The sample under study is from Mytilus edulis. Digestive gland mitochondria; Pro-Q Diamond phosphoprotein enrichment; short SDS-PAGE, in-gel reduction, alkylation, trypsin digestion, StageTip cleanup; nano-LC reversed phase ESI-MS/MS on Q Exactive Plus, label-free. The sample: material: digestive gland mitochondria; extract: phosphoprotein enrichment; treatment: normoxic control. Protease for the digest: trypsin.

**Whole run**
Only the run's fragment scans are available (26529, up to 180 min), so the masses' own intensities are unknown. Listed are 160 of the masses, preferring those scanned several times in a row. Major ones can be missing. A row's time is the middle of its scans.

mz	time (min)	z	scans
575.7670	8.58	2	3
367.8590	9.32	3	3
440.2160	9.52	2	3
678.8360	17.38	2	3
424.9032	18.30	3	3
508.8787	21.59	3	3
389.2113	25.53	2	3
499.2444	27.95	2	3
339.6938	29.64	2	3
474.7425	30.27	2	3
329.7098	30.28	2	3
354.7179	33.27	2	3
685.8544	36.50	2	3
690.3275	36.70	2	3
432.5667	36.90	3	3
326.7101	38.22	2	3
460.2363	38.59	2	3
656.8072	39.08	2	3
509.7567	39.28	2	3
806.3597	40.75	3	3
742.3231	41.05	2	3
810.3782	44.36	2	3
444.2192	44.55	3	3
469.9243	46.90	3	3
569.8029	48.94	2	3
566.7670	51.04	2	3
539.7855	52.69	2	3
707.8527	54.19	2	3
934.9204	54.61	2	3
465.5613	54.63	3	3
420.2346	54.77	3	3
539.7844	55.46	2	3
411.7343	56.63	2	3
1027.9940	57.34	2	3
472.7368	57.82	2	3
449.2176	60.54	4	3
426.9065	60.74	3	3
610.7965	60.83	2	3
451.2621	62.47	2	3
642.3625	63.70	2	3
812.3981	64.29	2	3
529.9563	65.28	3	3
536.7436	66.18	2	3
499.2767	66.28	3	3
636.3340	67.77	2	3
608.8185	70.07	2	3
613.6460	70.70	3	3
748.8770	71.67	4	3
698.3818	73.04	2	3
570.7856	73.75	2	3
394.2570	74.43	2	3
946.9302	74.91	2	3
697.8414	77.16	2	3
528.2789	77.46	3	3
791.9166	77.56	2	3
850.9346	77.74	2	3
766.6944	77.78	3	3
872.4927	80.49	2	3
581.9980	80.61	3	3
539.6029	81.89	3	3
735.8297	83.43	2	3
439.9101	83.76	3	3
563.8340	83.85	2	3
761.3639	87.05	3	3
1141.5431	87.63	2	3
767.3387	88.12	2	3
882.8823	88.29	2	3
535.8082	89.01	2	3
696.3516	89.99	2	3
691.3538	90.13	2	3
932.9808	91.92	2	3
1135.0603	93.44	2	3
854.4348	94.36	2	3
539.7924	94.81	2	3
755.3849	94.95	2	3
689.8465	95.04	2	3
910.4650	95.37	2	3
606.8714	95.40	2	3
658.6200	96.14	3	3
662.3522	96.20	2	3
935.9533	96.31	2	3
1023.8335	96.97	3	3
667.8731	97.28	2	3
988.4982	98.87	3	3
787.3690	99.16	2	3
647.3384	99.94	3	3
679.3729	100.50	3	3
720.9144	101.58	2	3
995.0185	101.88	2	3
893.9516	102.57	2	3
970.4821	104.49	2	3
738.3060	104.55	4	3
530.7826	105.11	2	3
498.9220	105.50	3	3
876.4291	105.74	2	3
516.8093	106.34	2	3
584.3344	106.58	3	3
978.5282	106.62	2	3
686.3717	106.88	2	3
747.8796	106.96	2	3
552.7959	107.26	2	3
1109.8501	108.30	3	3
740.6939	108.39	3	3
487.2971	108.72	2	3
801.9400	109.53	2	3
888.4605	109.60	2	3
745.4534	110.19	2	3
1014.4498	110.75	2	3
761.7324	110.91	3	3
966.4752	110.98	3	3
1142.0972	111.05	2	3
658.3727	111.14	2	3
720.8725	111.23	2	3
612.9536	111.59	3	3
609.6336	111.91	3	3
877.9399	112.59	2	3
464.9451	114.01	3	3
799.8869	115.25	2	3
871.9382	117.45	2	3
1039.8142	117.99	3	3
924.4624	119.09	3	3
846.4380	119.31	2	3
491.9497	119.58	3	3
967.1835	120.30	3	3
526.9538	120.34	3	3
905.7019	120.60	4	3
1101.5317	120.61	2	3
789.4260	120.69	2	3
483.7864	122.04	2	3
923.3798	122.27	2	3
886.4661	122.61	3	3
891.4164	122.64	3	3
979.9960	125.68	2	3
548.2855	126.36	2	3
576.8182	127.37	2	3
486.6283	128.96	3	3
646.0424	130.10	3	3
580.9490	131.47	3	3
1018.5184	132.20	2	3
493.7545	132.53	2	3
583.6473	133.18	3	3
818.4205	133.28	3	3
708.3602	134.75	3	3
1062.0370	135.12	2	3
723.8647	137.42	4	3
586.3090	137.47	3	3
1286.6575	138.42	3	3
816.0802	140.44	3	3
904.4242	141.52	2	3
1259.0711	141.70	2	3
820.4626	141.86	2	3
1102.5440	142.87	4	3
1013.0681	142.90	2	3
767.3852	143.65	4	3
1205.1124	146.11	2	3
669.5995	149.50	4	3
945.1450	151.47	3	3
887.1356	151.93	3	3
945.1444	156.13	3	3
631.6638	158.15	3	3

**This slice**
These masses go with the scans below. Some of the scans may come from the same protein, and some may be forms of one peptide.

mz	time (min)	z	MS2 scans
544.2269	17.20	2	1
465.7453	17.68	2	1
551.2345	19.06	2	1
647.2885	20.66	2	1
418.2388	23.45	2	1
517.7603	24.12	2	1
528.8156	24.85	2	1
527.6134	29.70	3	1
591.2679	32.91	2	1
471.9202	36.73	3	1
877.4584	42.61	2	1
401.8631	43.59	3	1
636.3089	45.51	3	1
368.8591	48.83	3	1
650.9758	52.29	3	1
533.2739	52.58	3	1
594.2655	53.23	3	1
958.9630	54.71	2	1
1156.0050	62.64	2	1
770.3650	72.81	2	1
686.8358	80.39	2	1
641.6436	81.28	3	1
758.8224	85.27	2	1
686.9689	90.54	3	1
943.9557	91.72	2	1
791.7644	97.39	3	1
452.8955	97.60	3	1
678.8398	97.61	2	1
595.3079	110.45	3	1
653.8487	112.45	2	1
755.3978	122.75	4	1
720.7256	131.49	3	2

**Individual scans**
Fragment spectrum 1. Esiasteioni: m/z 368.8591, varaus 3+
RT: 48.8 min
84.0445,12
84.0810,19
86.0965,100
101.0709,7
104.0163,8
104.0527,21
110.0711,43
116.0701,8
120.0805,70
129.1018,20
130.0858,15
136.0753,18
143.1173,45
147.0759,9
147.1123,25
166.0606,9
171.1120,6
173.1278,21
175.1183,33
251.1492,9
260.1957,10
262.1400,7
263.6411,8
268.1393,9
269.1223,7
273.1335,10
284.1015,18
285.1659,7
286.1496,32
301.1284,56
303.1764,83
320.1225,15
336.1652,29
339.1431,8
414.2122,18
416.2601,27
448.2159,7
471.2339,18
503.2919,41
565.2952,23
Assignments: 84.0445 Imm-Q-NH3; 86.0965 Imm-L/I; 101.0709 Imm-Q; 104.0527 Imm-M; 110.0711 Imm-H; 136.0753 Imm-Y; 143.1173 internal LG-CO; 171.1120 internal LG; 175.1183 y1+; 251.1492 internal HL; 273.1335 a2+; 285.1659 y2-H2O+; 286.1496 y2-NH3+; 301.1284 b2+; 303.1764 y2+; 414.2122 b3+; 416.2601 y3+; 471.2339 b4+; 503.2919 y4+
Proposed sequence: YHLGMSIQR
Match probability: 0.99
Source protein: oxoglutarate dehydrogenase (succinyl-transferring) (MEDL_47223, A0A8S3TLU8)

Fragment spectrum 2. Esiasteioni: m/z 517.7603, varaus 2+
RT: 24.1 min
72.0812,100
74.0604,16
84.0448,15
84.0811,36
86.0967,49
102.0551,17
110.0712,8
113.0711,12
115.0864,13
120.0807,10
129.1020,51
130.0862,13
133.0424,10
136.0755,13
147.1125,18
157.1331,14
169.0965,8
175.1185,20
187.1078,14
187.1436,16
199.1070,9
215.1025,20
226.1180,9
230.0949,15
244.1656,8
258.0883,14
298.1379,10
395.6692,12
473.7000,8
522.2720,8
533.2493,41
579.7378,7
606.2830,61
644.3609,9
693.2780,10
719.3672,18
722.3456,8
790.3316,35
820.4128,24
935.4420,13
Assignments: 72.0812 Imm-V; 74.0604 Imm-T; 84.0448 Imm-E-H2O; 86.0967 Imm-L/I; 102.0551 Imm-E; 175.1185 y1+; 187.1078 a2+; 215.1025 b2+; 298.1379 b3-H2O+; 606.2830 y5+; 719.3672 y6+; 820.4128 y7+; 935.4420 y8+
Proposed sequence: VDTISEQSR
Match probability: 0.99
Source protein: Uncharacterized protein (MEDL_56287, A0A8S3UL63)

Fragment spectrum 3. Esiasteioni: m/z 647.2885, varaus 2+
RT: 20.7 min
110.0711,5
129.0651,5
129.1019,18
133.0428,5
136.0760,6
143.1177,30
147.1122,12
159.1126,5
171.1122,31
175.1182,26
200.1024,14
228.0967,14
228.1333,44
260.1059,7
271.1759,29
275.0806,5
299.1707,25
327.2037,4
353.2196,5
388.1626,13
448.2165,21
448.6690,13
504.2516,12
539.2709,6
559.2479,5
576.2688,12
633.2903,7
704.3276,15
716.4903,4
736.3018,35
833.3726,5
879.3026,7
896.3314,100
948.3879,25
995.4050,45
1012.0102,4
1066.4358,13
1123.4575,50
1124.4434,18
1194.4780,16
Assignments: 175.1182 y1+; 228.0967 b3-H2O+; 504.2516 y4+; 559.2479 y10-NH3++; 633.2903 y5+; 704.3276 y6+; 833.3726 y7+; 948.3879 y8+
Proposed sequence: GTSVDEAETNNR isolated at M+1
Match probability: 0.99
Source protein: 1-phosphatidylinositol 4,5-bisphosphate phosphodiesterase (MEDL_34141, A0A8S3SHQ6)

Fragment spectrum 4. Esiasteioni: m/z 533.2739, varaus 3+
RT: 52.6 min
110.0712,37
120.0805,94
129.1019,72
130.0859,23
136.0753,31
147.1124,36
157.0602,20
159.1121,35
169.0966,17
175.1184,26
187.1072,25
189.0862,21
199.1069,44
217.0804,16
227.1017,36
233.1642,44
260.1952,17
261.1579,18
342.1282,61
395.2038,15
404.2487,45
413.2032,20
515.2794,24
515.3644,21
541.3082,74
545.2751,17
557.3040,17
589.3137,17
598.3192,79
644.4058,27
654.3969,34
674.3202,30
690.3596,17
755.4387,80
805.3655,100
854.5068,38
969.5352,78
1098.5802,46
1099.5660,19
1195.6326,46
Assignments: 110.0712 Imm-H; 129.1019 y1-H2O+; 130.0859 y1-NH3+; 147.1124 y1+; 159.1121 y3++; 169.0966 b2-H2O+; 187.1072 b2+; 189.0862 internal SE-CO; 199.1069 internal EP-CO; 217.0804 internal SE; 227.1017 internal EP; 260.1952 y2+; 342.1282 internal PED; 395.2038 internal IHSG; 404.2487 y4+; 541.3082 y5+; 589.3137 y11-H2O++; 598.3192 y11++; 654.3969 y6+; 755.4387 y7+; 854.5068 y8+; 969.5352 y9+; 1098.5802 y10+; 1195.6326 y11+
Proposed sequence: VSSEPEDVTIHSGLK
Match probability: 0.99
Source protein: oxoglutarate dehydrogenase (succinyl-transferring) (MEDL_47223, A0A8S3TLU8)

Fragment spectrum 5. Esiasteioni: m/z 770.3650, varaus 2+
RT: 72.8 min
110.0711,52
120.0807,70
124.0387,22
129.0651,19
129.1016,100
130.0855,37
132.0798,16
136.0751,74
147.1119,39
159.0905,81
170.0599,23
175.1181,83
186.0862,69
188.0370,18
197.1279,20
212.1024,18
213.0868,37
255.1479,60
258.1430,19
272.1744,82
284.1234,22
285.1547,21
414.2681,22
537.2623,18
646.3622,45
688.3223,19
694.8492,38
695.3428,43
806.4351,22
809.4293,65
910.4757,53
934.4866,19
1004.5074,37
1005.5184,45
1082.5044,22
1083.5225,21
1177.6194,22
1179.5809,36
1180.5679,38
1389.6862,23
Assignments: 136.0751 Imm-Y; 175.1181 y1+; 212.1024 internal GPG; 646.3622 y5+; 809.4293 y6+; 910.4757 y7+; 1179.5809 y10+
Proposed sequence: STNGPGDTYMLQVR isolated at M+1
Match probability: 0.45
Not ruled out: STN[+0.9840]GPGDTYMLQVR - 0.45
Source protein: HP domain-containing protein (MEDL_37849, A0A8S3SYM4)

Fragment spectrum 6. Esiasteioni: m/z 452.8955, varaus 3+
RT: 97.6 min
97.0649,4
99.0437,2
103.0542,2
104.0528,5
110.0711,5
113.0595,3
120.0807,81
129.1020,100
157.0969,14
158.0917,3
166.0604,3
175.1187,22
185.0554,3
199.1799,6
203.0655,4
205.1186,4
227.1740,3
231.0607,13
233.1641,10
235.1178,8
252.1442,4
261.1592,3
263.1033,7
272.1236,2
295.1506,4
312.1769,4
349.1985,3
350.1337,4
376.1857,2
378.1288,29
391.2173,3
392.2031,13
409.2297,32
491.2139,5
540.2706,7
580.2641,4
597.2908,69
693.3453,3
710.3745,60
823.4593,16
Assignments: 104.0528 Imm-M; 110.0711 Imm-H; 120.0807 Imm-F; 129.1020 a2+; 157.0969 b2+; 158.0917 y1-NH3+; 175.1187 y1+; 199.1799 internal II-CO; 203.0655 internal DD-CO; 205.1186 y3++; 227.1740 internal II; 231.0607 internal DD; 233.1641 internal FI-CO; 235.1178 internal PH; 261.1592 internal FI; 263.1033 internal DF; 272.1236 b3+; 295.1506 y2-NH3+; 312.1769 y2+; 376.1857 internal DFI; 378.1288 internal DDF; 391.2173 y3-H2O+; 392.2031 y3-NH3+; 409.2297 y3+; 491.2139 internal DDFI; 540.2706 y4+; 580.2641 y5-NH3+; 597.2908 y5+; 693.3453 y6-NH3+; 710.3745 y6+; 823.4593 y7+
Proposed sequence: GVDDFIIGMPHR
Match probability: 0.99
Source protein: oxoglutarate dehydrogenase (succinyl-transferring) (MEDL_47223, A0A8S3TLU8)

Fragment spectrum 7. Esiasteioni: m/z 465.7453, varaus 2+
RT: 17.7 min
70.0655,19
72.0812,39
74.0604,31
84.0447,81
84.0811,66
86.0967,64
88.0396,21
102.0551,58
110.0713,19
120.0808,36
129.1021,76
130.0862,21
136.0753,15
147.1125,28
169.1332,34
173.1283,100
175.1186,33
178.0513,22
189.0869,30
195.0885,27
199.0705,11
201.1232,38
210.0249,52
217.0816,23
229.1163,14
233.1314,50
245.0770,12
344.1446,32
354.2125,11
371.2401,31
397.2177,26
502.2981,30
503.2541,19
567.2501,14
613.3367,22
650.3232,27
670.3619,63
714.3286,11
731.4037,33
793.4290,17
Assignments: 70.0655 Imm-P; 72.0812 Imm-V; 84.0447 Imm-Q-NH3; 86.0967 Imm-L/I; 175.1186 y1+; 233.1314 a2+; 354.2125 y3-NH3+; 371.2401 y3+; 613.3367 y5+; 670.3619 y6+
Proposed sequence: M[+15.9949]LGNQPVR
Match probability: 0.99
Source protein: SLC2A13 (MEDL_59130, A0A8S3UT14)

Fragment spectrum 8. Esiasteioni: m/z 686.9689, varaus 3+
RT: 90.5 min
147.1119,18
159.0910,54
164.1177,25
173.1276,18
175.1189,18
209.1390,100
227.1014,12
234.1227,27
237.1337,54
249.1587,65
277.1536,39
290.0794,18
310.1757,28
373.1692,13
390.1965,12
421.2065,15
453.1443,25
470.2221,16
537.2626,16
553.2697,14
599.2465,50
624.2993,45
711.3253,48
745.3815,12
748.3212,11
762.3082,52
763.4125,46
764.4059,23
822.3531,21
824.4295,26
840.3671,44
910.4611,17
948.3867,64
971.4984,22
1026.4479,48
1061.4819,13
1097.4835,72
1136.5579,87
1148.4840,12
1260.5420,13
Assignments: 147.1119 y1+; 159.0910 Imm-W; 234.1227 a2+; 310.1757 y2+; 373.1692 internal EKD; 421.2065 y3-H2O+; 453.1443 internal YC[+57.0215]E; 599.2465 y4+; 748.3212 b6+; 762.3082 y5+; 948.3867 y6+
Proposed sequence: NFEKDNYSIWYC[+57.0215]EYK
Match probability: 0.99
Source protein: Elongation factor 1-gamma (MEDL_43328, A0A8S3TL22)

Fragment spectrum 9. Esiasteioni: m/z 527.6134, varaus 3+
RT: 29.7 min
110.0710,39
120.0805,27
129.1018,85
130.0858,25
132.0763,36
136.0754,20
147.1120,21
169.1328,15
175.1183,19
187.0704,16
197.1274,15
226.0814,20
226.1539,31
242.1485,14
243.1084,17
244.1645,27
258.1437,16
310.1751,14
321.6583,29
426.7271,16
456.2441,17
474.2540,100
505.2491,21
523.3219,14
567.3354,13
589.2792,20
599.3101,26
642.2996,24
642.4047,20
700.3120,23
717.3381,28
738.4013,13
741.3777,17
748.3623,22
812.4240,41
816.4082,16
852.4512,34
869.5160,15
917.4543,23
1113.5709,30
Assignments: 129.1018 y1-H2O+; 130.0858 y1-NH3+; 147.1120 y1+; 226.0814 b2-NH3+; 243.1084 b2+; 258.1437 y2-H2O+; 456.2441 y4-H2O+; 474.2540 y4+; 523.3219 internal PKPVT; 589.2792 y5+; 700.3120 y6-NH3+; 717.3381 y6+; 816.4082 y7+; 917.4543 y8+; 1113.5709 y10+
Proposed sequence: NQPKPVTVQDPTEK
Match probability: 0.99
Source protein: SHC1 (MEDL_68939, A0A8S3VSM9)

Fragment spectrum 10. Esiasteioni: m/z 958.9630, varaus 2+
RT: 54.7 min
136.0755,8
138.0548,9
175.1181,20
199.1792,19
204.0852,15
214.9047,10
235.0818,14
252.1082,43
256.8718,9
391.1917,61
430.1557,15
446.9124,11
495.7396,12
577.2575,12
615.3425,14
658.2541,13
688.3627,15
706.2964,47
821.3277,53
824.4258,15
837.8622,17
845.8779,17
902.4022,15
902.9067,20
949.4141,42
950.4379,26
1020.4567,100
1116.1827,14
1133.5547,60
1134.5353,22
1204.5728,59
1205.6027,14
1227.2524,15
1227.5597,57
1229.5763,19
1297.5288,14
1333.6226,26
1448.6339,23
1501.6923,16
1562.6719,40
Assignments: 175.1181 y1+; 199.1792 a2+; 391.1917 y3+; 430.1557 internal NDEA; 577.2575 y5+; 706.2964 y6+; 821.3277 y7+; 845.8779 y15++; 949.4141 y8+; 950.4379 precursor-NH3++; 1020.4567 y9+; 1133.5547 y10+; 1204.5728 y11+; 1333.6226 y12+; 1448.6339 y13+; 1562.6719 y14+
Proposed sequence: ILQNDEAIAKDEADTDR
Match probability: 0.99
Source protein: Ras-related protein Rab (MEDL_65765, A0A8S3VDL1)

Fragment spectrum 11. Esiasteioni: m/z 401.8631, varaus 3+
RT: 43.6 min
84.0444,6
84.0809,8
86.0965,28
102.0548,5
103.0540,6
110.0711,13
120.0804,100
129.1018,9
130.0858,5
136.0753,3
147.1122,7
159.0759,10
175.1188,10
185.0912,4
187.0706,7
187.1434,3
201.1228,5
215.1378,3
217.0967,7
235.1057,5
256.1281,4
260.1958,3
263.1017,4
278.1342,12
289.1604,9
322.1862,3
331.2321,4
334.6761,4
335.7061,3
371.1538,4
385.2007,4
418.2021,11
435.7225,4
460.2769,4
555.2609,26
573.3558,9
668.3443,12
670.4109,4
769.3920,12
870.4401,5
Assignments: 84.0444 Imm-E-H2O; 86.0965 Imm-L/I; 102.0548 Imm-E; 110.0711 Imm-H; 120.0804 Imm-F; 159.0759 internal DA-CO; 175.1188 y1+; 187.0706 internal DA; 187.1434 internal TL-CO; 215.1378 internal TL; 235.1057 a2+; 263.1017 b2+; 278.1342 y4++; 289.1604 y2+; 334.6761 y5++; 385.2007 y6++; 418.2021 y3+; 435.7225 y7++; 555.2609 y4+; 668.3443 y5+; 769.3920 y6+; 870.4401 y7+
Proposed sequence: FDATTLHENR
Match probability: 0.99
Source protein: HP domain-containing protein (MEDL_37849, A0A8S3SYM4)

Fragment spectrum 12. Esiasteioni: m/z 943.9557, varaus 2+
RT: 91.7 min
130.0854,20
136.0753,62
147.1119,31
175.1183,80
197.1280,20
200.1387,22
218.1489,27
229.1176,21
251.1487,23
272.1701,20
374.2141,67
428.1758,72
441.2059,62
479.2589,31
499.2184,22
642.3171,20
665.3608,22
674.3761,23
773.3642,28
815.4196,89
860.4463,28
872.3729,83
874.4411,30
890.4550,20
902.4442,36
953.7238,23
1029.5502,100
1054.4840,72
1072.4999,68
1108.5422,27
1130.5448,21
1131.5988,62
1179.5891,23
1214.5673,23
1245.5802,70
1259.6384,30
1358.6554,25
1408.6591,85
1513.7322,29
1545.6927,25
Assignments: 130.0854 y1-NH3+; 136.0753 Imm-Y; 147.1119 y1+; 200.1387 y2-H2O+; 218.1489 y2+; 229.1176 b2+; 251.1487 internal LH; 428.1758 internal PTND; 479.2589 b4+; 642.3171 b5+; 773.3642 y14++; 815.4196 y8+; 872.3729 b7+; 902.4442 y9+; 1054.4840 b9-H2O+; 1072.4999 b9+; 1130.5448 y11+; 1245.5802 y12+; 1408.6591 y13+; 1545.6927 y14+
Proposed sequence: DILHYDDLSPTNDAVAK
Match probability: 0.99
Source protein: Uncharacterized protein (MEDL_33274, A0A8S3SI03)

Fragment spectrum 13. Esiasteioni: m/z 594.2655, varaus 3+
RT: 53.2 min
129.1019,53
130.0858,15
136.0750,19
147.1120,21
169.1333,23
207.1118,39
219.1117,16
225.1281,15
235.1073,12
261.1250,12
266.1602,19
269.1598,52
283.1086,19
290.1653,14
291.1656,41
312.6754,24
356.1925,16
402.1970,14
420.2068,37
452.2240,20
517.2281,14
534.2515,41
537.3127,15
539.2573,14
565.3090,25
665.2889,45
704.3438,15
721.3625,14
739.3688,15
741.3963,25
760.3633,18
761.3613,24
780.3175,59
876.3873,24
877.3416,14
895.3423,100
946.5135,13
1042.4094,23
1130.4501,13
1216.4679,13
Assignments: 129.1019 y1-H2O+; 130.0858 y1-NH3+; 147.1120 y1+; 207.1118 internal SF-CO; 235.1073 internal SF; 266.1602 b2+; 291.1656 y3+; 402.1970 y4-H2O+; 420.2068 y4+; 452.2240 b4+; 517.2281 y5-NH3+; 534.2515 y5+; 537.3127 a5+; 565.3090 b5+; 665.2889 y6+; 721.3625 b7-H2O+; 739.3688 b7+; 780.3175 y7+; 877.3416 y8-H2O+; 895.3423 y8+; 1042.4094 y9+; 1216.4679 y11+
Proposed sequence: HKDAISSFDDMNEGSK
Match probability: 0.99
Source protein: oxoglutarate dehydrogenase (succinyl-transferring) (MEDL_47223, A0A8S3TLU8)

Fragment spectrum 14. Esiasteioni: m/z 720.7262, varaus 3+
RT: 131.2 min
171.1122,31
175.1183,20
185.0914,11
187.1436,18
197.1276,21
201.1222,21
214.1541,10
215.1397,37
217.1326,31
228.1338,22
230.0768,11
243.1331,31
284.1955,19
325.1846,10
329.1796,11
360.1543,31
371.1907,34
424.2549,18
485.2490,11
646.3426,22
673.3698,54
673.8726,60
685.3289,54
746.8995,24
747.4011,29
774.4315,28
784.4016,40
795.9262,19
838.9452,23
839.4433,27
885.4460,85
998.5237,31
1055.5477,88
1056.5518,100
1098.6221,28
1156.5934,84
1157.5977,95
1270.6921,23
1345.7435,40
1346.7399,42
Assignments: 215.1397 a2+; 243.1331 b2+; 329.1796 internal QIS; 360.1543 internal PFD; 371.1907 b3+; 646.3426 y5+; 673.3698 y11++; 673.8726 y11++ 13C; 746.8995 y12++; 747.4011 y12++ 13C; 774.4315 y6+; 838.9452 y14++; 839.4433 y14++ 13C; 998.5237 b17-H2O++; 1345.7435 y11+; 1346.7399 y11+ 13C
Proposed sequence: IEQISPFPFDLVKEEIQK
Match probability: 0.90
Source protein: oxoglutarate dehydrogenase (succinyl-transferring) (MEDL_47223, A0A8S3TLU8)

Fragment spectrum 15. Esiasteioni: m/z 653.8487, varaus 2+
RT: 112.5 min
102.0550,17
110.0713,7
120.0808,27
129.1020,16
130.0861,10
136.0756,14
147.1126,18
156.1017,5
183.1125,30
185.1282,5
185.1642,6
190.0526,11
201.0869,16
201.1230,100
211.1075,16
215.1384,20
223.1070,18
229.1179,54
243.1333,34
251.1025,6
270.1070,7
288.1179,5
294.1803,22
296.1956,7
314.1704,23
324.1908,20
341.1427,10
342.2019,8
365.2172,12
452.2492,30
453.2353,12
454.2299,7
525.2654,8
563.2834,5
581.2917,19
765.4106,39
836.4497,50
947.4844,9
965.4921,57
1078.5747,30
Assignments: 102.0550 a1+; 120.0808 Imm-F; 129.1020 y1-H2O+; 130.0861 y1-NH3+; 147.1126 y1+; 185.1282 internal AI; 201.0869 internal EA; 201.1230 a2+; 211.1075 b2-H2O+; 215.1384 internal IE-CO; 229.1179 b2+; 243.1333 internal IE; 270.1070 internal AES-H2O; 288.1179 internal AES; 294.1803 y2+; 314.1704 internal IEA; 324.1908 b3-H2O+; 342.2019 b3+; 365.2172 y3+; 452.2492 y4+; 453.2353 b4-H2O+; 563.2834 y5-H2O+; 581.2917 y5+; 765.4106 y7+; 836.4497 y8+; 947.4844 y9-H2O+; 965.4921 y9+; 1078.5747 y10+
Proposed sequence: EVIEAIAESAFK
Match probability: 0.99
Source protein: 1-phosphatidylinositol 4,5-bisphosphate phosphodiesterase (MEDL_34141, A0A8S3SHQ6)

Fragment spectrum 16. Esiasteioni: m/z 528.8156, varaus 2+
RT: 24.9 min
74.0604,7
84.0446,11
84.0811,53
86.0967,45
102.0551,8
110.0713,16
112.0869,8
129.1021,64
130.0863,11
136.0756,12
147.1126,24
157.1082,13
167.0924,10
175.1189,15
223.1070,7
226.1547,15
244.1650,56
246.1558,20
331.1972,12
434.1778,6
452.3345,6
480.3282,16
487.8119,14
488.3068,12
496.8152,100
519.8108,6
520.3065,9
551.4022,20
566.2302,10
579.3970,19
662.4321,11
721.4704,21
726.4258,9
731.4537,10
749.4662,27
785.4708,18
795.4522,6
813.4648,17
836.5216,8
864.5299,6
Assignments: 84.0811 Imm-K-NH3; 86.0967 Imm-L/I; 112.0869 Imm-R-NH3; 129.1021 y1-H2O+; 130.0863 y1-NH3+; 147.1126 y1+; 226.1547 y2-H2O+; 244.1650 y2+; 331.1972 y3+; 452.3345 a4+; 480.3282 b4+; 496.8152 precursor-CH4SO++; 519.8108 precursor-H2O++; 520.3065 precursor-NH3++; 551.4022 a5+; 579.3970 b5+; 662.4321 b6-CH4SO+; 726.4258 b6+; 749.4662 b7-CH4SO+; 785.4708 a7+; 795.4522 b7-H2O+; 813.4648 b7+; 836.5216 y8-CH4SO+
Proposed sequence: RPLIVM[+15.9949]SPK
Match probability: 0.99
Source protein: oxoglutarate dehydrogenase (succinyl-transferring) (MEDL_47223, A0A8S3TLU8)

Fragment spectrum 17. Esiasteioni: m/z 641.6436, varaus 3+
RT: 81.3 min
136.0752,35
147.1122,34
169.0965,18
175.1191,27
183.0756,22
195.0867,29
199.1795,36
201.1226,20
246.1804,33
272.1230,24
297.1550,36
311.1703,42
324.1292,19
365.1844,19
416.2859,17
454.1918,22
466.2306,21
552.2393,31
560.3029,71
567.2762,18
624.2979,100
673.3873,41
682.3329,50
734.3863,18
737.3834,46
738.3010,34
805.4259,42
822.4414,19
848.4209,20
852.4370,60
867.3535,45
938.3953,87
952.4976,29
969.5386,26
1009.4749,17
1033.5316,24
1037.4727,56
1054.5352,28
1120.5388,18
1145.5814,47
Assignments: 147.1122 y1+; 183.0756 b2-H2O+; 201.1226 y2-NH3+; 272.1230 internal GVD; 297.1550 internal PAQ; 365.1844 y3+; 454.1918 b5-H2O+; 466.2306 y4+; 560.3029 y6-CH4SO+; 567.2762 y5+; 624.2979 y6+; 673.3873 y7-CH4SO+; 737.3834 y7+; 848.4209 y8-NH3+; 969.5386 y10-CH4SO+; 1033.5316 y10+
Proposed sequence: EAGVDVTMSPAQLGTTM[+15.9949]AK
Match probability: 0.90
Source protein: Succinate--CoA ligase [ADP/GDP-forming] subunit alpha, mitochondrial (MEDL_16659, A0A8S3R089)

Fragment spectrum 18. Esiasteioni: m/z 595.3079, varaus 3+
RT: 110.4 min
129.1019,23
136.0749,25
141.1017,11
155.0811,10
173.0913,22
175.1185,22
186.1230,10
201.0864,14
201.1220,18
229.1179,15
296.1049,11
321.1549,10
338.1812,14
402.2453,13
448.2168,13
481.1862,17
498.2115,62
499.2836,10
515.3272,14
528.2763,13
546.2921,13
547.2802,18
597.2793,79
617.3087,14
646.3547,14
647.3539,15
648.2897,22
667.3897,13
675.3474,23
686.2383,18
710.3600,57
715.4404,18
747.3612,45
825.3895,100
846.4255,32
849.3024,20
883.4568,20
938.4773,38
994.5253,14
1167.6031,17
Assignments: 136.0749 Imm-Y; 173.0913 a2+; 175.1185 y1+; 186.1230 internal GK; 201.0864 b2+; 201.1220 internal ID-CO; 229.1179 internal ID; 321.1549 y2-NH3+; 338.1812 y2+; 448.2168 internal FGKD; 481.1862 y3-NH3+; 498.2115 y3+; 597.2793 y4+; 710.3600 y5+; 747.3612 b7+; 825.3895 y6+; 846.4255 b8+; 938.4773 y7+
Proposed sequence: AEFGKDVVIDLVC[+57.0215]YR
Match probability: 0.99
Source protein: oxoglutarate dehydrogenase (succinyl-transferring) (MEDL_47223, A0A8S3TLU8)

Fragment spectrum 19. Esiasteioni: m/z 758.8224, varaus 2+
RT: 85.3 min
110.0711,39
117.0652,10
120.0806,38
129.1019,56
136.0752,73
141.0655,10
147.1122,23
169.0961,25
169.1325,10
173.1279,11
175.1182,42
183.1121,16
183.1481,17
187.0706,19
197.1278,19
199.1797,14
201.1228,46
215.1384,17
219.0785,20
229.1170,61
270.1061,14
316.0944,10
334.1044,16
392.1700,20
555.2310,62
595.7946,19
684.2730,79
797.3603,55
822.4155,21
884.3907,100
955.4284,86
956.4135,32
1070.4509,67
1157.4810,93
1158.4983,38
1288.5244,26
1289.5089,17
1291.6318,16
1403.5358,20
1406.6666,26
Assignments: 136.0752 Imm-Y; 175.1182 y1+; 187.0706 internal DA; 201.1228 a2+; 219.0785 internal MS; 229.1170 b2+; 316.0944 internal DMS-H2O; 334.1044 internal DMS; 392.1700 y3+; 555.2310 y4+; 684.2730 y5+; 797.3603 y6+; 884.3907 y7+; 955.4284 y8+; 1070.4509 y9+; 1157.4810 y10+; 1288.5244 y11+; 1403.5358 y12+
Proposed sequence: LDMSDASIEYC[+57.0215]GR
Match probability: 0.99
Source protein: oxoglutarate dehydrogenase (succinyl-transferring) (MEDL_47223, A0A8S3TLU8)

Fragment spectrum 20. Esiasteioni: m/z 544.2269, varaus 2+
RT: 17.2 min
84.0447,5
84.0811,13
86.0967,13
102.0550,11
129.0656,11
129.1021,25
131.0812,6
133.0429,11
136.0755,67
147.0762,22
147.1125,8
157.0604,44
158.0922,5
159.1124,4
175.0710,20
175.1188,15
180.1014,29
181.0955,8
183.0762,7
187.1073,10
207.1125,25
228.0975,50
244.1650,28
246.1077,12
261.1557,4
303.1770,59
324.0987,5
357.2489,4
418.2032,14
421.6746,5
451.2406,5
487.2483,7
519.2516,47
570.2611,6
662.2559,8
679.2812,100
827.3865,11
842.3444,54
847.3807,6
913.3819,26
Assignments: 129.0656 internal GA; 133.0429 Imm-C(cam); 136.0755 Imm-Y; 147.0762 a2+; 157.0604 b2-H2O+; 158.0922 y1-NH3+; 175.0710 b2+; 175.1188 y1+; 228.0975 b3-H2O+; 246.1077 b3+; 303.1770 y3+; 324.0987 internal YC[+57.0215]; 418.2032 y4+; 421.6746 y7++; 519.2516 y5+; 662.2559 y6-NH3+; 679.2812 y6+; 842.3444 y7+; 913.3819 y8+
Proposed sequence: SSAYC[+57.0215]TDGAR
Match probability: 0.99
Source protein: oxoglutarate dehydrogenase (succinyl-transferring) (MEDL_47223, A0A8S3TLU8)

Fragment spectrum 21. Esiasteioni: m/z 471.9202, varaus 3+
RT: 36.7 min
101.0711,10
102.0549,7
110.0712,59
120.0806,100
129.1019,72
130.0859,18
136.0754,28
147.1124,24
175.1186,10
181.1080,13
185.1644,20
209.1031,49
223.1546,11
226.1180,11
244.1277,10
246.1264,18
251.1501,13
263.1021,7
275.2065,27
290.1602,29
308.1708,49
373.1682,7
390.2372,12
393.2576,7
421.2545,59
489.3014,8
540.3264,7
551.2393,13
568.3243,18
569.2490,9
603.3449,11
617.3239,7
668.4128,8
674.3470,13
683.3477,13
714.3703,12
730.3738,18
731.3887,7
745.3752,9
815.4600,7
Assignments: 101.0711 Imm-Q; 110.0712 Imm-H; 120.0806 Imm-F; 129.1019 y1-H2O+; 130.0859 y1-NH3+; 147.1124 y1+; 181.1080 a2+; 209.1031 b2+; 244.1277 internal DK; 263.1021 internal FD; 275.2065 y2+; 290.1602 b3-H2O+; 308.1708 b3+; 390.2372 y3+; 393.2576 a4+; 421.2545 b4+; 489.3014 y4+; 540.3264 a5+; 568.3243 b5+; 603.3449 y5+; 683.3477 b6+; 714.3703 y6-NH3+
Proposed sequence: HAVLFDQNVDKK
Match probability: 0.99
Source protein: oxoglutarate dehydrogenase (succinyl-transferring) (MEDL_47223, A0A8S3TLU8)

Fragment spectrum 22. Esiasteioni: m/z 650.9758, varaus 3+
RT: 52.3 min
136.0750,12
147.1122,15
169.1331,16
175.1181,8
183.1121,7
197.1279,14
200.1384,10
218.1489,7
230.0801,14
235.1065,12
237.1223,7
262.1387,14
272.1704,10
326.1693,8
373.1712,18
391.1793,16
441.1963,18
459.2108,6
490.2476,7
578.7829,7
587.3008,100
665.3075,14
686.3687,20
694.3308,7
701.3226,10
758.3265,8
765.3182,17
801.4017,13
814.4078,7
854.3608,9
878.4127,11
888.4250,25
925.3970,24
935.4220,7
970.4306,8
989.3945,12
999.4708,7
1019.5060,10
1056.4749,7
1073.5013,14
Assignments: 147.1122 y1+; 169.1331 internal VP-CO; 197.1279 internal VP; 262.1387 y2+; 326.1693 internal PVE; 373.1712 y3-H2O+; 391.1793 y3+; 441.1963 internal PVED; 459.2108 b8-H2O++; 490.2476 y4+; 587.3008 y5+; 686.3687 y6+; 701.3226 b6-CH4SO+; 765.3182 b6+; 801.4017 y7+; 814.4078 b7-CH4SO+; 878.4127 b7+; 888.4250 y8+; 935.4220 b8+; 1056.4749 y10-NH3+; 1073.5013 y10+
Proposed sequence: LKDTC[+57.0215]M[+15.9949]IGQSDVPVEDK
Match probability: 0.99
Source protein: 1-phosphatidylinositol 4,5-bisphosphate phosphodiesterase (MEDL_34141, A0A8S3SHQ6)

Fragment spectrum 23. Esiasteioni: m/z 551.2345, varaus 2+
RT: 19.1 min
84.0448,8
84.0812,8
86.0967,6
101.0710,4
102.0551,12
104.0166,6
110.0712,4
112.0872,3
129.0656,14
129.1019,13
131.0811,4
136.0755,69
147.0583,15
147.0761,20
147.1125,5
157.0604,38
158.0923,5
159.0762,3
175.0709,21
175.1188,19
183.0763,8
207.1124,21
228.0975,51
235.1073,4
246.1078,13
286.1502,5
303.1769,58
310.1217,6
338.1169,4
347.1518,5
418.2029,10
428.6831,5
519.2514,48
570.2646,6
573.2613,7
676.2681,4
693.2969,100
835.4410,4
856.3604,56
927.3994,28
Relative to scan 20, the neutral mass is about 14.02 Da heavier. Recurring here: scan 20's b2+, b3+, y1+, y3+, y4+ and y5+. Moved by the same mass, divided by the ion's charge: scan 20's y6+ to 693.2969, y7+ to 856.3604, y7++ to 428.6831, y8+ to 927.3994.
Assignments: 101.0710 internal GA-CO; 112.0872 Imm-R-NH3; 129.0656 internal GA; 131.0811 internal SA-CO; 136.0755 Imm-Y; 147.0761 a2+; 157.0604 b2-H2O+; 158.0923 y1-NH3+; 159.0762 internal SA; 175.0709 b2+; 175.1188 y1+; 207.1124 internal AY-CO; 228.0975 b3-H2O+; 235.1073 internal AY; 246.1078 b3+; 286.1502 y3-NH3+; 303.1769 y3+; 310.1217 internal YC[+71.0371]-CO; 338.1169 internal YC[+71.0371]; 347.1518 y6++; 418.2029 y4+; 428.6831 y7++; 519.2514 y5+; 676.2681 y6-NH3+; 693.2969 y6+; 856.3604 y7+; 927.3994 y8+
Proposed sequence: SSAYC[+71.0371]TDGAR
Match probability: 0.90
Source protein: oxoglutarate dehydrogenase (succinyl-transferring) (MEDL_47223, A0A8S3TLU8)

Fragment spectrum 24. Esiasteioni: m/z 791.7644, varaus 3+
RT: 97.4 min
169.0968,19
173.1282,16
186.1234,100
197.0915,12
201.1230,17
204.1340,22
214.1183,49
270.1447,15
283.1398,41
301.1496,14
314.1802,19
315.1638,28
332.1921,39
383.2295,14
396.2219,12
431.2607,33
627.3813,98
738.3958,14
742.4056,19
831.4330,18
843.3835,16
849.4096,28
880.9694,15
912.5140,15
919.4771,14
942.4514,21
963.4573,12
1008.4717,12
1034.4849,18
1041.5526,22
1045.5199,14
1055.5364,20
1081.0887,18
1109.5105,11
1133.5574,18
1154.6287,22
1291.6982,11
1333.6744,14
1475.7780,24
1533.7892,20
Assignments: 173.1282 internal SL-CO; 186.1234 a2+; 197.0915 b2-NH3+; 201.1230 internal SL; 204.1340 y2+; 214.1183 b2+; 283.1398 b3-H2O+; 301.1496 b3+; 314.1802 y3-H2O+; 315.1638 y3-NH3+; 332.1921 y3+; 396.2219 b4-H2O+; 431.2607 y4+; 627.3813 y6+; 738.3958 y14++; 742.4056 y7+; 912.5140 y9+; 1041.5526 y10+; 1291.6982 y12+; 1475.7780 y14+
Proposed sequence: NVSLSLVANPSHLEAVDPVVQGK
Match probability: 0.99
Source protein: oxoglutarate dehydrogenase (succinyl-transferring) (MEDL_47223, A0A8S3TLU8)

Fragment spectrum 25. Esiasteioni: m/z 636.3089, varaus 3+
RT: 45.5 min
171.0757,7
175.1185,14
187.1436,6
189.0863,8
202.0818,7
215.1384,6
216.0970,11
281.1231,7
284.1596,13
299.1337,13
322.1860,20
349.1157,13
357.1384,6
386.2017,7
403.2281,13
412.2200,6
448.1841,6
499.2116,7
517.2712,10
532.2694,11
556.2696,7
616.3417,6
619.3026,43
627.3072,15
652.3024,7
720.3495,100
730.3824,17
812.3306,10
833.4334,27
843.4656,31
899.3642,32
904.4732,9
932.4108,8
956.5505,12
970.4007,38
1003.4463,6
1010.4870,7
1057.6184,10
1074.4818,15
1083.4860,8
Assignments: 171.0757 internal TS-H2O; 175.1185 y1+; 187.1436 internal IT-CO; 189.0863 internal TS; 202.0818 b2+; 215.1384 internal IT; 349.1157 b3+; 357.1384 internal PSGD; 386.2017 y3-NH3+; 403.2281 y3+; 448.1841 b4+; 499.2116 internal PSGDAA; 532.2694 y4+; 619.3026 y5+; 720.3495 y6+; 833.4334 y7+; 904.4732 y8+; 932.4108 b9+; 1003.4463 b10+; 1010.4870 b11-CH4SO+; 1074.4818 b11+
Proposed sequence: SNM[+15.9949]VKPSGDAAITSEVER
Match probability: 0.99
Source protein: NUC153 domain-containing protein (MEDL_32542, A0A8S3SLV1)

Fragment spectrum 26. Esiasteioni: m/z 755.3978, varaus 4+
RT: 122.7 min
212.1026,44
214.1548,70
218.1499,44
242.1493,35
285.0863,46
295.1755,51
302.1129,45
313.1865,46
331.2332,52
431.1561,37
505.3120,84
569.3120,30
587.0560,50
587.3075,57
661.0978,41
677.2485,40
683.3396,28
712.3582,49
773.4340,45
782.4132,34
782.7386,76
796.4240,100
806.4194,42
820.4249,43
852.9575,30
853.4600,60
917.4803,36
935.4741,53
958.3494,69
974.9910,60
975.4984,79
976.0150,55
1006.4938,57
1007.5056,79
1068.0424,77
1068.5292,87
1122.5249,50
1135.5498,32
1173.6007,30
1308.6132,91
Assignments: nothing assigned
Proposed sequence: unassigned

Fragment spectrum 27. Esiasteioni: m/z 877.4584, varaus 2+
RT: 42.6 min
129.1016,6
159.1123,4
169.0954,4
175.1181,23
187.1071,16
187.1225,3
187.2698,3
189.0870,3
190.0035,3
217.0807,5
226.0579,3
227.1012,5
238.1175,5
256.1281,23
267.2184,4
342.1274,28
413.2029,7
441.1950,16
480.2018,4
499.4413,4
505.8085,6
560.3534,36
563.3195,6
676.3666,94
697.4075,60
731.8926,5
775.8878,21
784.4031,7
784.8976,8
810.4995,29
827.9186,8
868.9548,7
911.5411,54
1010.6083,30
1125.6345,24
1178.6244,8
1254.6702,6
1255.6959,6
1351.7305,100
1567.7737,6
Against scan 4, the neutral mass is about 156.10 Da heavier. The peaks in common include that scan's b2+. Moved by the same mass: that scan's y4+ to 560.3534 (y5+ here), y5+ to 697.4075 (y6+ here), y6+ to 810.4995 (y7+ here), y7+ to 911.5411 (y8+ here), y8+ to 1010.6083 (y9+ here).
Assignments: 159.1123 a2+; 169.0954 b2-H2O+; 175.1181 y1+; 187.1071 b2+; 189.0870 internal SE-CO; 217.0807 internal SE; 227.1012 internal EP; 256.1281 b3-H2O+; 342.1274 internal PED; 441.1950 internal PEDV; 505.8085 y9++; 560.3534 y5+; 563.3195 y10++; 676.3666 y12++; 697.4075 y6+; 731.8926 y13-H2O++; 775.8878 y14-NH3++; 784.4031 y14++; 784.8976 y14++ 13C; 810.4995 y7+; 827.9186 y15++; 911.5411 y8+; 1010.6083 y9+; 1125.6345 y10+; 1254.6702 y11+; 1351.7305 y12+
Proposed sequence: VSSEPEDVTIHSGLKR
Match probability: 0.99
Source protein: oxoglutarate dehydrogenase (succinyl-transferring) (MEDL_47223, A0A8S3TLU8)

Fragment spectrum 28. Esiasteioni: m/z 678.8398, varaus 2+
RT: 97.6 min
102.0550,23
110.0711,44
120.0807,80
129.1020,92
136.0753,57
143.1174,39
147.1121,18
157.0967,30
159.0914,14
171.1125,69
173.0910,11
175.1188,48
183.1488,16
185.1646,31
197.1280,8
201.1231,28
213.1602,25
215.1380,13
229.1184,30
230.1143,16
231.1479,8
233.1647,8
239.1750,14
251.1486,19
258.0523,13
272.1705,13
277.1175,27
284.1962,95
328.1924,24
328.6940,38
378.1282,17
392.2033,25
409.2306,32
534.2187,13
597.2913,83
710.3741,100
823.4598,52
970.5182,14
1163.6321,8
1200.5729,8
Same neutral mass as scan 6, at another charge and at about the same time. Shared peaks include that scan's b2+, y1+, y3+, y5+, y6+ and y7+.
Assignments: 110.0711 Imm-H; 120.0807 Imm-F; 129.1020 a2+; 143.1174 internal IG-CO; 157.0967 b2+; 171.1125 internal IG; 175.1188 y1+; 284.1962 internal IIG; 378.1282 internal DDF; 392.2033 y3-NH3+; 409.2306 y3+; 534.2187 b5+; 597.2913 y5+; 710.3741 y6+; 823.4598 y7+; 970.5182 y8+; 1200.5729 y10+
Proposed sequence: GVDDFIIGMPHR
Match probability: 0.99
Source protein: oxoglutarate dehydrogenase (succinyl-transferring) (MEDL_47223, A0A8S3TLU8)

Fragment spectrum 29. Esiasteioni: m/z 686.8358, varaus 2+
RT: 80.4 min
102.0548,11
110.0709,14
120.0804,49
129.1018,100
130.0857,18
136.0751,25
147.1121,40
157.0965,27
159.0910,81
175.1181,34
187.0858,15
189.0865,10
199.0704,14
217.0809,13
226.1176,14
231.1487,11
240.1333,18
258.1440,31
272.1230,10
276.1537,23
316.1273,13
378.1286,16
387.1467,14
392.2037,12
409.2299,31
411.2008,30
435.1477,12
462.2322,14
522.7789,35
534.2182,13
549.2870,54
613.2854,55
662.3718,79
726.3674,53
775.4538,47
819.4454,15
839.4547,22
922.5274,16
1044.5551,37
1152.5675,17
Relative to scan 28, the neutral mass is about 15.99 Da heavier. The peaks in common include that scan's b2+, b5+, y1+ and y3+. Moved by the same mass: scan 28's y5+ to 613.2854, y6+ to 726.3674, y7+ to 839.4547.
Assignments: 110.0709 Imm-H; 120.0804 Imm-F; 129.1018 a2+; 157.0965 b2+; 175.1181 y1+; 272.1230 b3+; 378.1286 internal DDF; 387.1467 b4+; 392.2037 y3-NH3+; 409.2299 y3+; 534.2182 b5+; 549.2870 y5-CH4SO+; 613.2854 y5+; 662.3718 y6-CH4SO+; 726.3674 y6+; 775.4538 y7-CH4SO+; 839.4547 y7+; 922.5274 y8-CH4SO+; 1152.5675 y10-CH4SO+
Proposed sequence: GVDDFIIGM[+15.9949]PHR
Match probability: 0.99
Source protein: oxoglutarate dehydrogenase (succinyl-transferring) (MEDL_47223, A0A8S3TLU8)

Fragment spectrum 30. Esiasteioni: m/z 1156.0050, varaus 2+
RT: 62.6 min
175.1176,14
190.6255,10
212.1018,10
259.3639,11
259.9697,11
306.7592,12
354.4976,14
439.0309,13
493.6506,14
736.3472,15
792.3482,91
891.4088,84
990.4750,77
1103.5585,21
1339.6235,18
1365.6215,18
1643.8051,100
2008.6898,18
Assignments: 175.1176 y1+; 212.1018 internal PN; 792.3482 y6+; 891.4088 y7+; 990.4750 y8+; 1103.5585 y9+; 1643.8051 y14+
Proposed sequence: C[+57.0215]NGGYDPNSNQIVVC[+57.0215]QNNTR isolated at M+1
Match probability: 0.85
Not ruled out: C[+57.0215]N[+0.9840]GGYDPNSNQIVVC[+57.0215]QNNTR - 0.05
Source protein: Mitochondrial inner membrane protease ATP23 (MEDL_23764, A0A8S3RN14)

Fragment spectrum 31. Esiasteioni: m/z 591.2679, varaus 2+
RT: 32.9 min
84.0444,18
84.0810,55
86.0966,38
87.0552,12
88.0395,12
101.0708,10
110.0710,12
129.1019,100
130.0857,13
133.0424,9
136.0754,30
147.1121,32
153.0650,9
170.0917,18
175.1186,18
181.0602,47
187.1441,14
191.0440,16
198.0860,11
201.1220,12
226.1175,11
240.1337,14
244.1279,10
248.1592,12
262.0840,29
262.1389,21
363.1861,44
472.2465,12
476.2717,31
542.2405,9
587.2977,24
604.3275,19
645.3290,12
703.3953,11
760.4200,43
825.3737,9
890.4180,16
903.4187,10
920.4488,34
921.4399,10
Assignments: 84.0444 Imm-Q-NH3; 84.0810 Imm-K-NH3; 86.0966 Imm-L/I; 87.0552 a1+; 88.0395 Imm-D; 101.0708 Imm-Q; 129.1019 y1-H2O+; 130.0857 y1-NH3+; 133.0424 Imm-C(cam); 147.1121 y1+; 198.0860 b2-CH4SO+; 244.1279 y2-H2O+; 262.0840 b2+; 262.1389 y2+; 363.1861 y3+; 476.2717 y4+; 587.2977 y5-NH3+; 604.3275 y5+; 703.3953 y6+; 760.4200 y7+; 903.4187 y8-NH3+; 920.4488 y8+
Proposed sequence: NM[+15.9949]C[+57.0215]GVQLTDK
Match probability: 0.99
Source protein: Uncharacterized protein (MEDL_59737, A0A8S3UZH9)

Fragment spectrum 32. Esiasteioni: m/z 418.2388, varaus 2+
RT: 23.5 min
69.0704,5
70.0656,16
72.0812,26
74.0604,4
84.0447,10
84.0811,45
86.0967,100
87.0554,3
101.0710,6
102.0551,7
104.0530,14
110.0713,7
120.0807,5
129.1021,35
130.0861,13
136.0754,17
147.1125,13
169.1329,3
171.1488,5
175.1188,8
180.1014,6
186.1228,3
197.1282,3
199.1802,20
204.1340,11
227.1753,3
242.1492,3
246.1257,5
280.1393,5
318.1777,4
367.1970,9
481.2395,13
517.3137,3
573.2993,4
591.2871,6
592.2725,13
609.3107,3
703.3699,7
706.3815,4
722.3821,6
Assignments: 84.0447 Imm-Q-NH3; 84.0811 Imm-K-NH3; 86.0967 Imm-L/I; 87.0554 Imm-N; 101.0710 Imm-Q; 129.1021 y1-H2O+; 130.0861 y1-NH3+; 136.0754 Imm-Y; 147.1125 y1+; 186.1228 y2-H2O+; 199.1802 a2+; 204.1340 y2+; 227.1753 b2+; 242.1492 internal IQ; 318.1777 y3+; 481.2395 y4+; 592.2725 y5-NH3+; 722.3821 y6+
Proposed sequence: IIQYNGK
Match probability: 0.98
Source protein: Integrase catalytic domain-containing protein (MEDL_29840, A0A8S3SA08)

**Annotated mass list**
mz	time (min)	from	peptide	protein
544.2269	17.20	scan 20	SSAYC[+57.0215]TDGAR	oxoglutarate dehydrogenase (succinyl-transferring) (A0A8S3TLU8)
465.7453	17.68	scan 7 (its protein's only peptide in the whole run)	M[+15.9949]LGNQPVR	SLC2A13 (A0A8S3UT14) (rests on one peptide)
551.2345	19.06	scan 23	SSAYC[+71.0371]TDGAR	oxoglutarate dehydrogenase (succinyl-transferring) (A0A8S3TLU8)
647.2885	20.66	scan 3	GTSVDEAETNNR isolated at M+1	1-phosphatidylinositol 4,5-bisphosphate phosphodiesterase (A0A8S3SHQ6)
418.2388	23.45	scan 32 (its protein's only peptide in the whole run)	IIQYNGK	Integrase catalytic domain-containing protein (A0A8S3SA08) (rests on one peptide)
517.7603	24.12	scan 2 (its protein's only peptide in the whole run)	VDTISEQSR	Uncharacterized protein (A0A8S3UL63) (rests on one peptide)
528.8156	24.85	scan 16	RPLIVM[+15.9949]SPK	oxoglutarate dehydrogenase (succinyl-transferring) (A0A8S3TLU8)
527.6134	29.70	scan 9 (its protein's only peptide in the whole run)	NQPKPVTVQDPTEK	SHC1 (A0A8S3VSM9) (rests on one peptide)
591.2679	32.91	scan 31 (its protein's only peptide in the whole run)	NM[+15.9949]C[+57.0215]GVQLTDK	Uncharacterized protein (A0A8S3UZH9) (rests on one peptide)
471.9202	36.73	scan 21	HAVLFDQNVDKK	oxoglutarate dehydrogenase (succinyl-transferring) (A0A8S3TLU8)
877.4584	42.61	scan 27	VSSEPEDVTIHSGLKR	oxoglutarate dehydrogenase (succinyl-transferring) (A0A8S3TLU8)
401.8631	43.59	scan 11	FDATTLHENR	HP domain-containing protein (A0A8S3SYM4)
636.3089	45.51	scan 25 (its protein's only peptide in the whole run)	SNM[+15.9949]VKPSGDAAITSEVER	NUC153 domain-containing protein (A0A8S3SLV1) (rests on one peptide)
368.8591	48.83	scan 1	YHLGMSIQR	oxoglutarate dehydrogenase (succinyl-transferring) (A0A8S3TLU8)
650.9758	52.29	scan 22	LKDTC[+57.0215]M[+15.9949]IGQSDVPVEDK	1-phosphatidylinositol 4,5-bisphosphate phosphodiesterase (A0A8S3SHQ6)
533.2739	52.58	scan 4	VSSEPEDVTIHSGLK	oxoglutarate dehydrogenase (succinyl-transferring) (A0A8S3TLU8)
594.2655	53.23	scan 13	HKDAISSFDDMNEGSK	oxoglutarate dehydrogenase (succinyl-transferring) (A0A8S3TLU8)
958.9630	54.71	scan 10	ILQNDEAIAKDEADTDR	Ras-related protein Rab (A0A8S3VDL1)
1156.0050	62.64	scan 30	C[+57.0215]NGGYDPNSNQIVVC[+57.0215]QNNTR isolated at M+1	Mitochondrial inner membrane protease ATP23 (A0A8S3RN14)
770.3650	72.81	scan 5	STNGPGDTYMLQVR isolated at M+1 (uncertain)	HP domain-containing protein (A0A8S3SYM4)
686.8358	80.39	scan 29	GVDDFIIGM[+15.9949]PHR	oxoglutarate dehydrogenase (succinyl-transferring) (A0A8S3TLU8)
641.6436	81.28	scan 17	EAGVDVTMSPAQLGTTM[+15.9949]AK	Succinate--CoA ligase [ADP/GDP-forming] subunit alpha, mitochondrial (A0A8S3R089)
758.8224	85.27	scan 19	LDMSDASIEYC[+57.0215]GR	oxoglutarate dehydrogenase (succinyl-transferring) (A0A8S3TLU8)
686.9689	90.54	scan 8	NFEKDNYSIWYC[+57.0215]EYK	Elongation factor 1-gamma (A0A8S3TL22)
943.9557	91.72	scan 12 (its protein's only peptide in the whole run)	DILHYDDLSPTNDAVAK	Uncharacterized protein (A0A8S3SI03) (rests on one peptide)
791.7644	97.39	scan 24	NVSLSLVANPSHLEAVDPVVQGK	oxoglutarate dehydrogenase (succinyl-transferring) (A0A8S3TLU8)
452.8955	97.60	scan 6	GVDDFIIGMPHR	oxoglutarate dehydrogenase (succinyl-transferring) (A0A8S3TLU8)
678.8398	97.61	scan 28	GVDDFIIGMPHR	oxoglutarate dehydrogenase (succinyl-transferring) (A0A8S3TLU8)
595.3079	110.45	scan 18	AEFGKDVVIDLVC[+57.0215]YR	oxoglutarate dehydrogenase (succinyl-transferring) (A0A8S3TLU8)
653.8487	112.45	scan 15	EVIEAIAESAFK	1-phosphatidylinositol 4,5-bisphosphate phosphodiesterase (A0A8S3SHQ6)
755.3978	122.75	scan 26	unlabelled	-
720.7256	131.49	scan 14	IEQISPFPFDLVKEEIQK	oxoglutarate dehydrogenase (succinyl-transferring) (A0A8S3TLU8)

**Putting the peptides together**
- Scans 1, 4, 6, 13, 14, 16, 18, 19, 20, 21, 23, 24, 27, 28 and 29: 12 peptides of oxoglutarate dehydrogenase (succinyl-transferring) (MEDL_47223, A0A8S3TLU8). These scans cover residues 55-66, 103-111, 119-141, 211-220, 249-263, 375-390, 440-451, 604-612, 617-632, 682-699 and 732-744 of its 774 residues.
- Scans 3, 15 and 22: 3 peptides of 1-phosphatidylinositol 4,5-bisphosphate phosphodiesterase (MEDL_34141, A0A8S3SHQ6). These scans cover residues 86-102, 394-405 and 1013-1024 of its 1210 residues.
- Scans 5 and 11: 2 peptides of HP domain-containing protein (MEDL_37849, A0A8S3SYM4). These scans cover residues 118-127 and 185-198 of its 490 residues.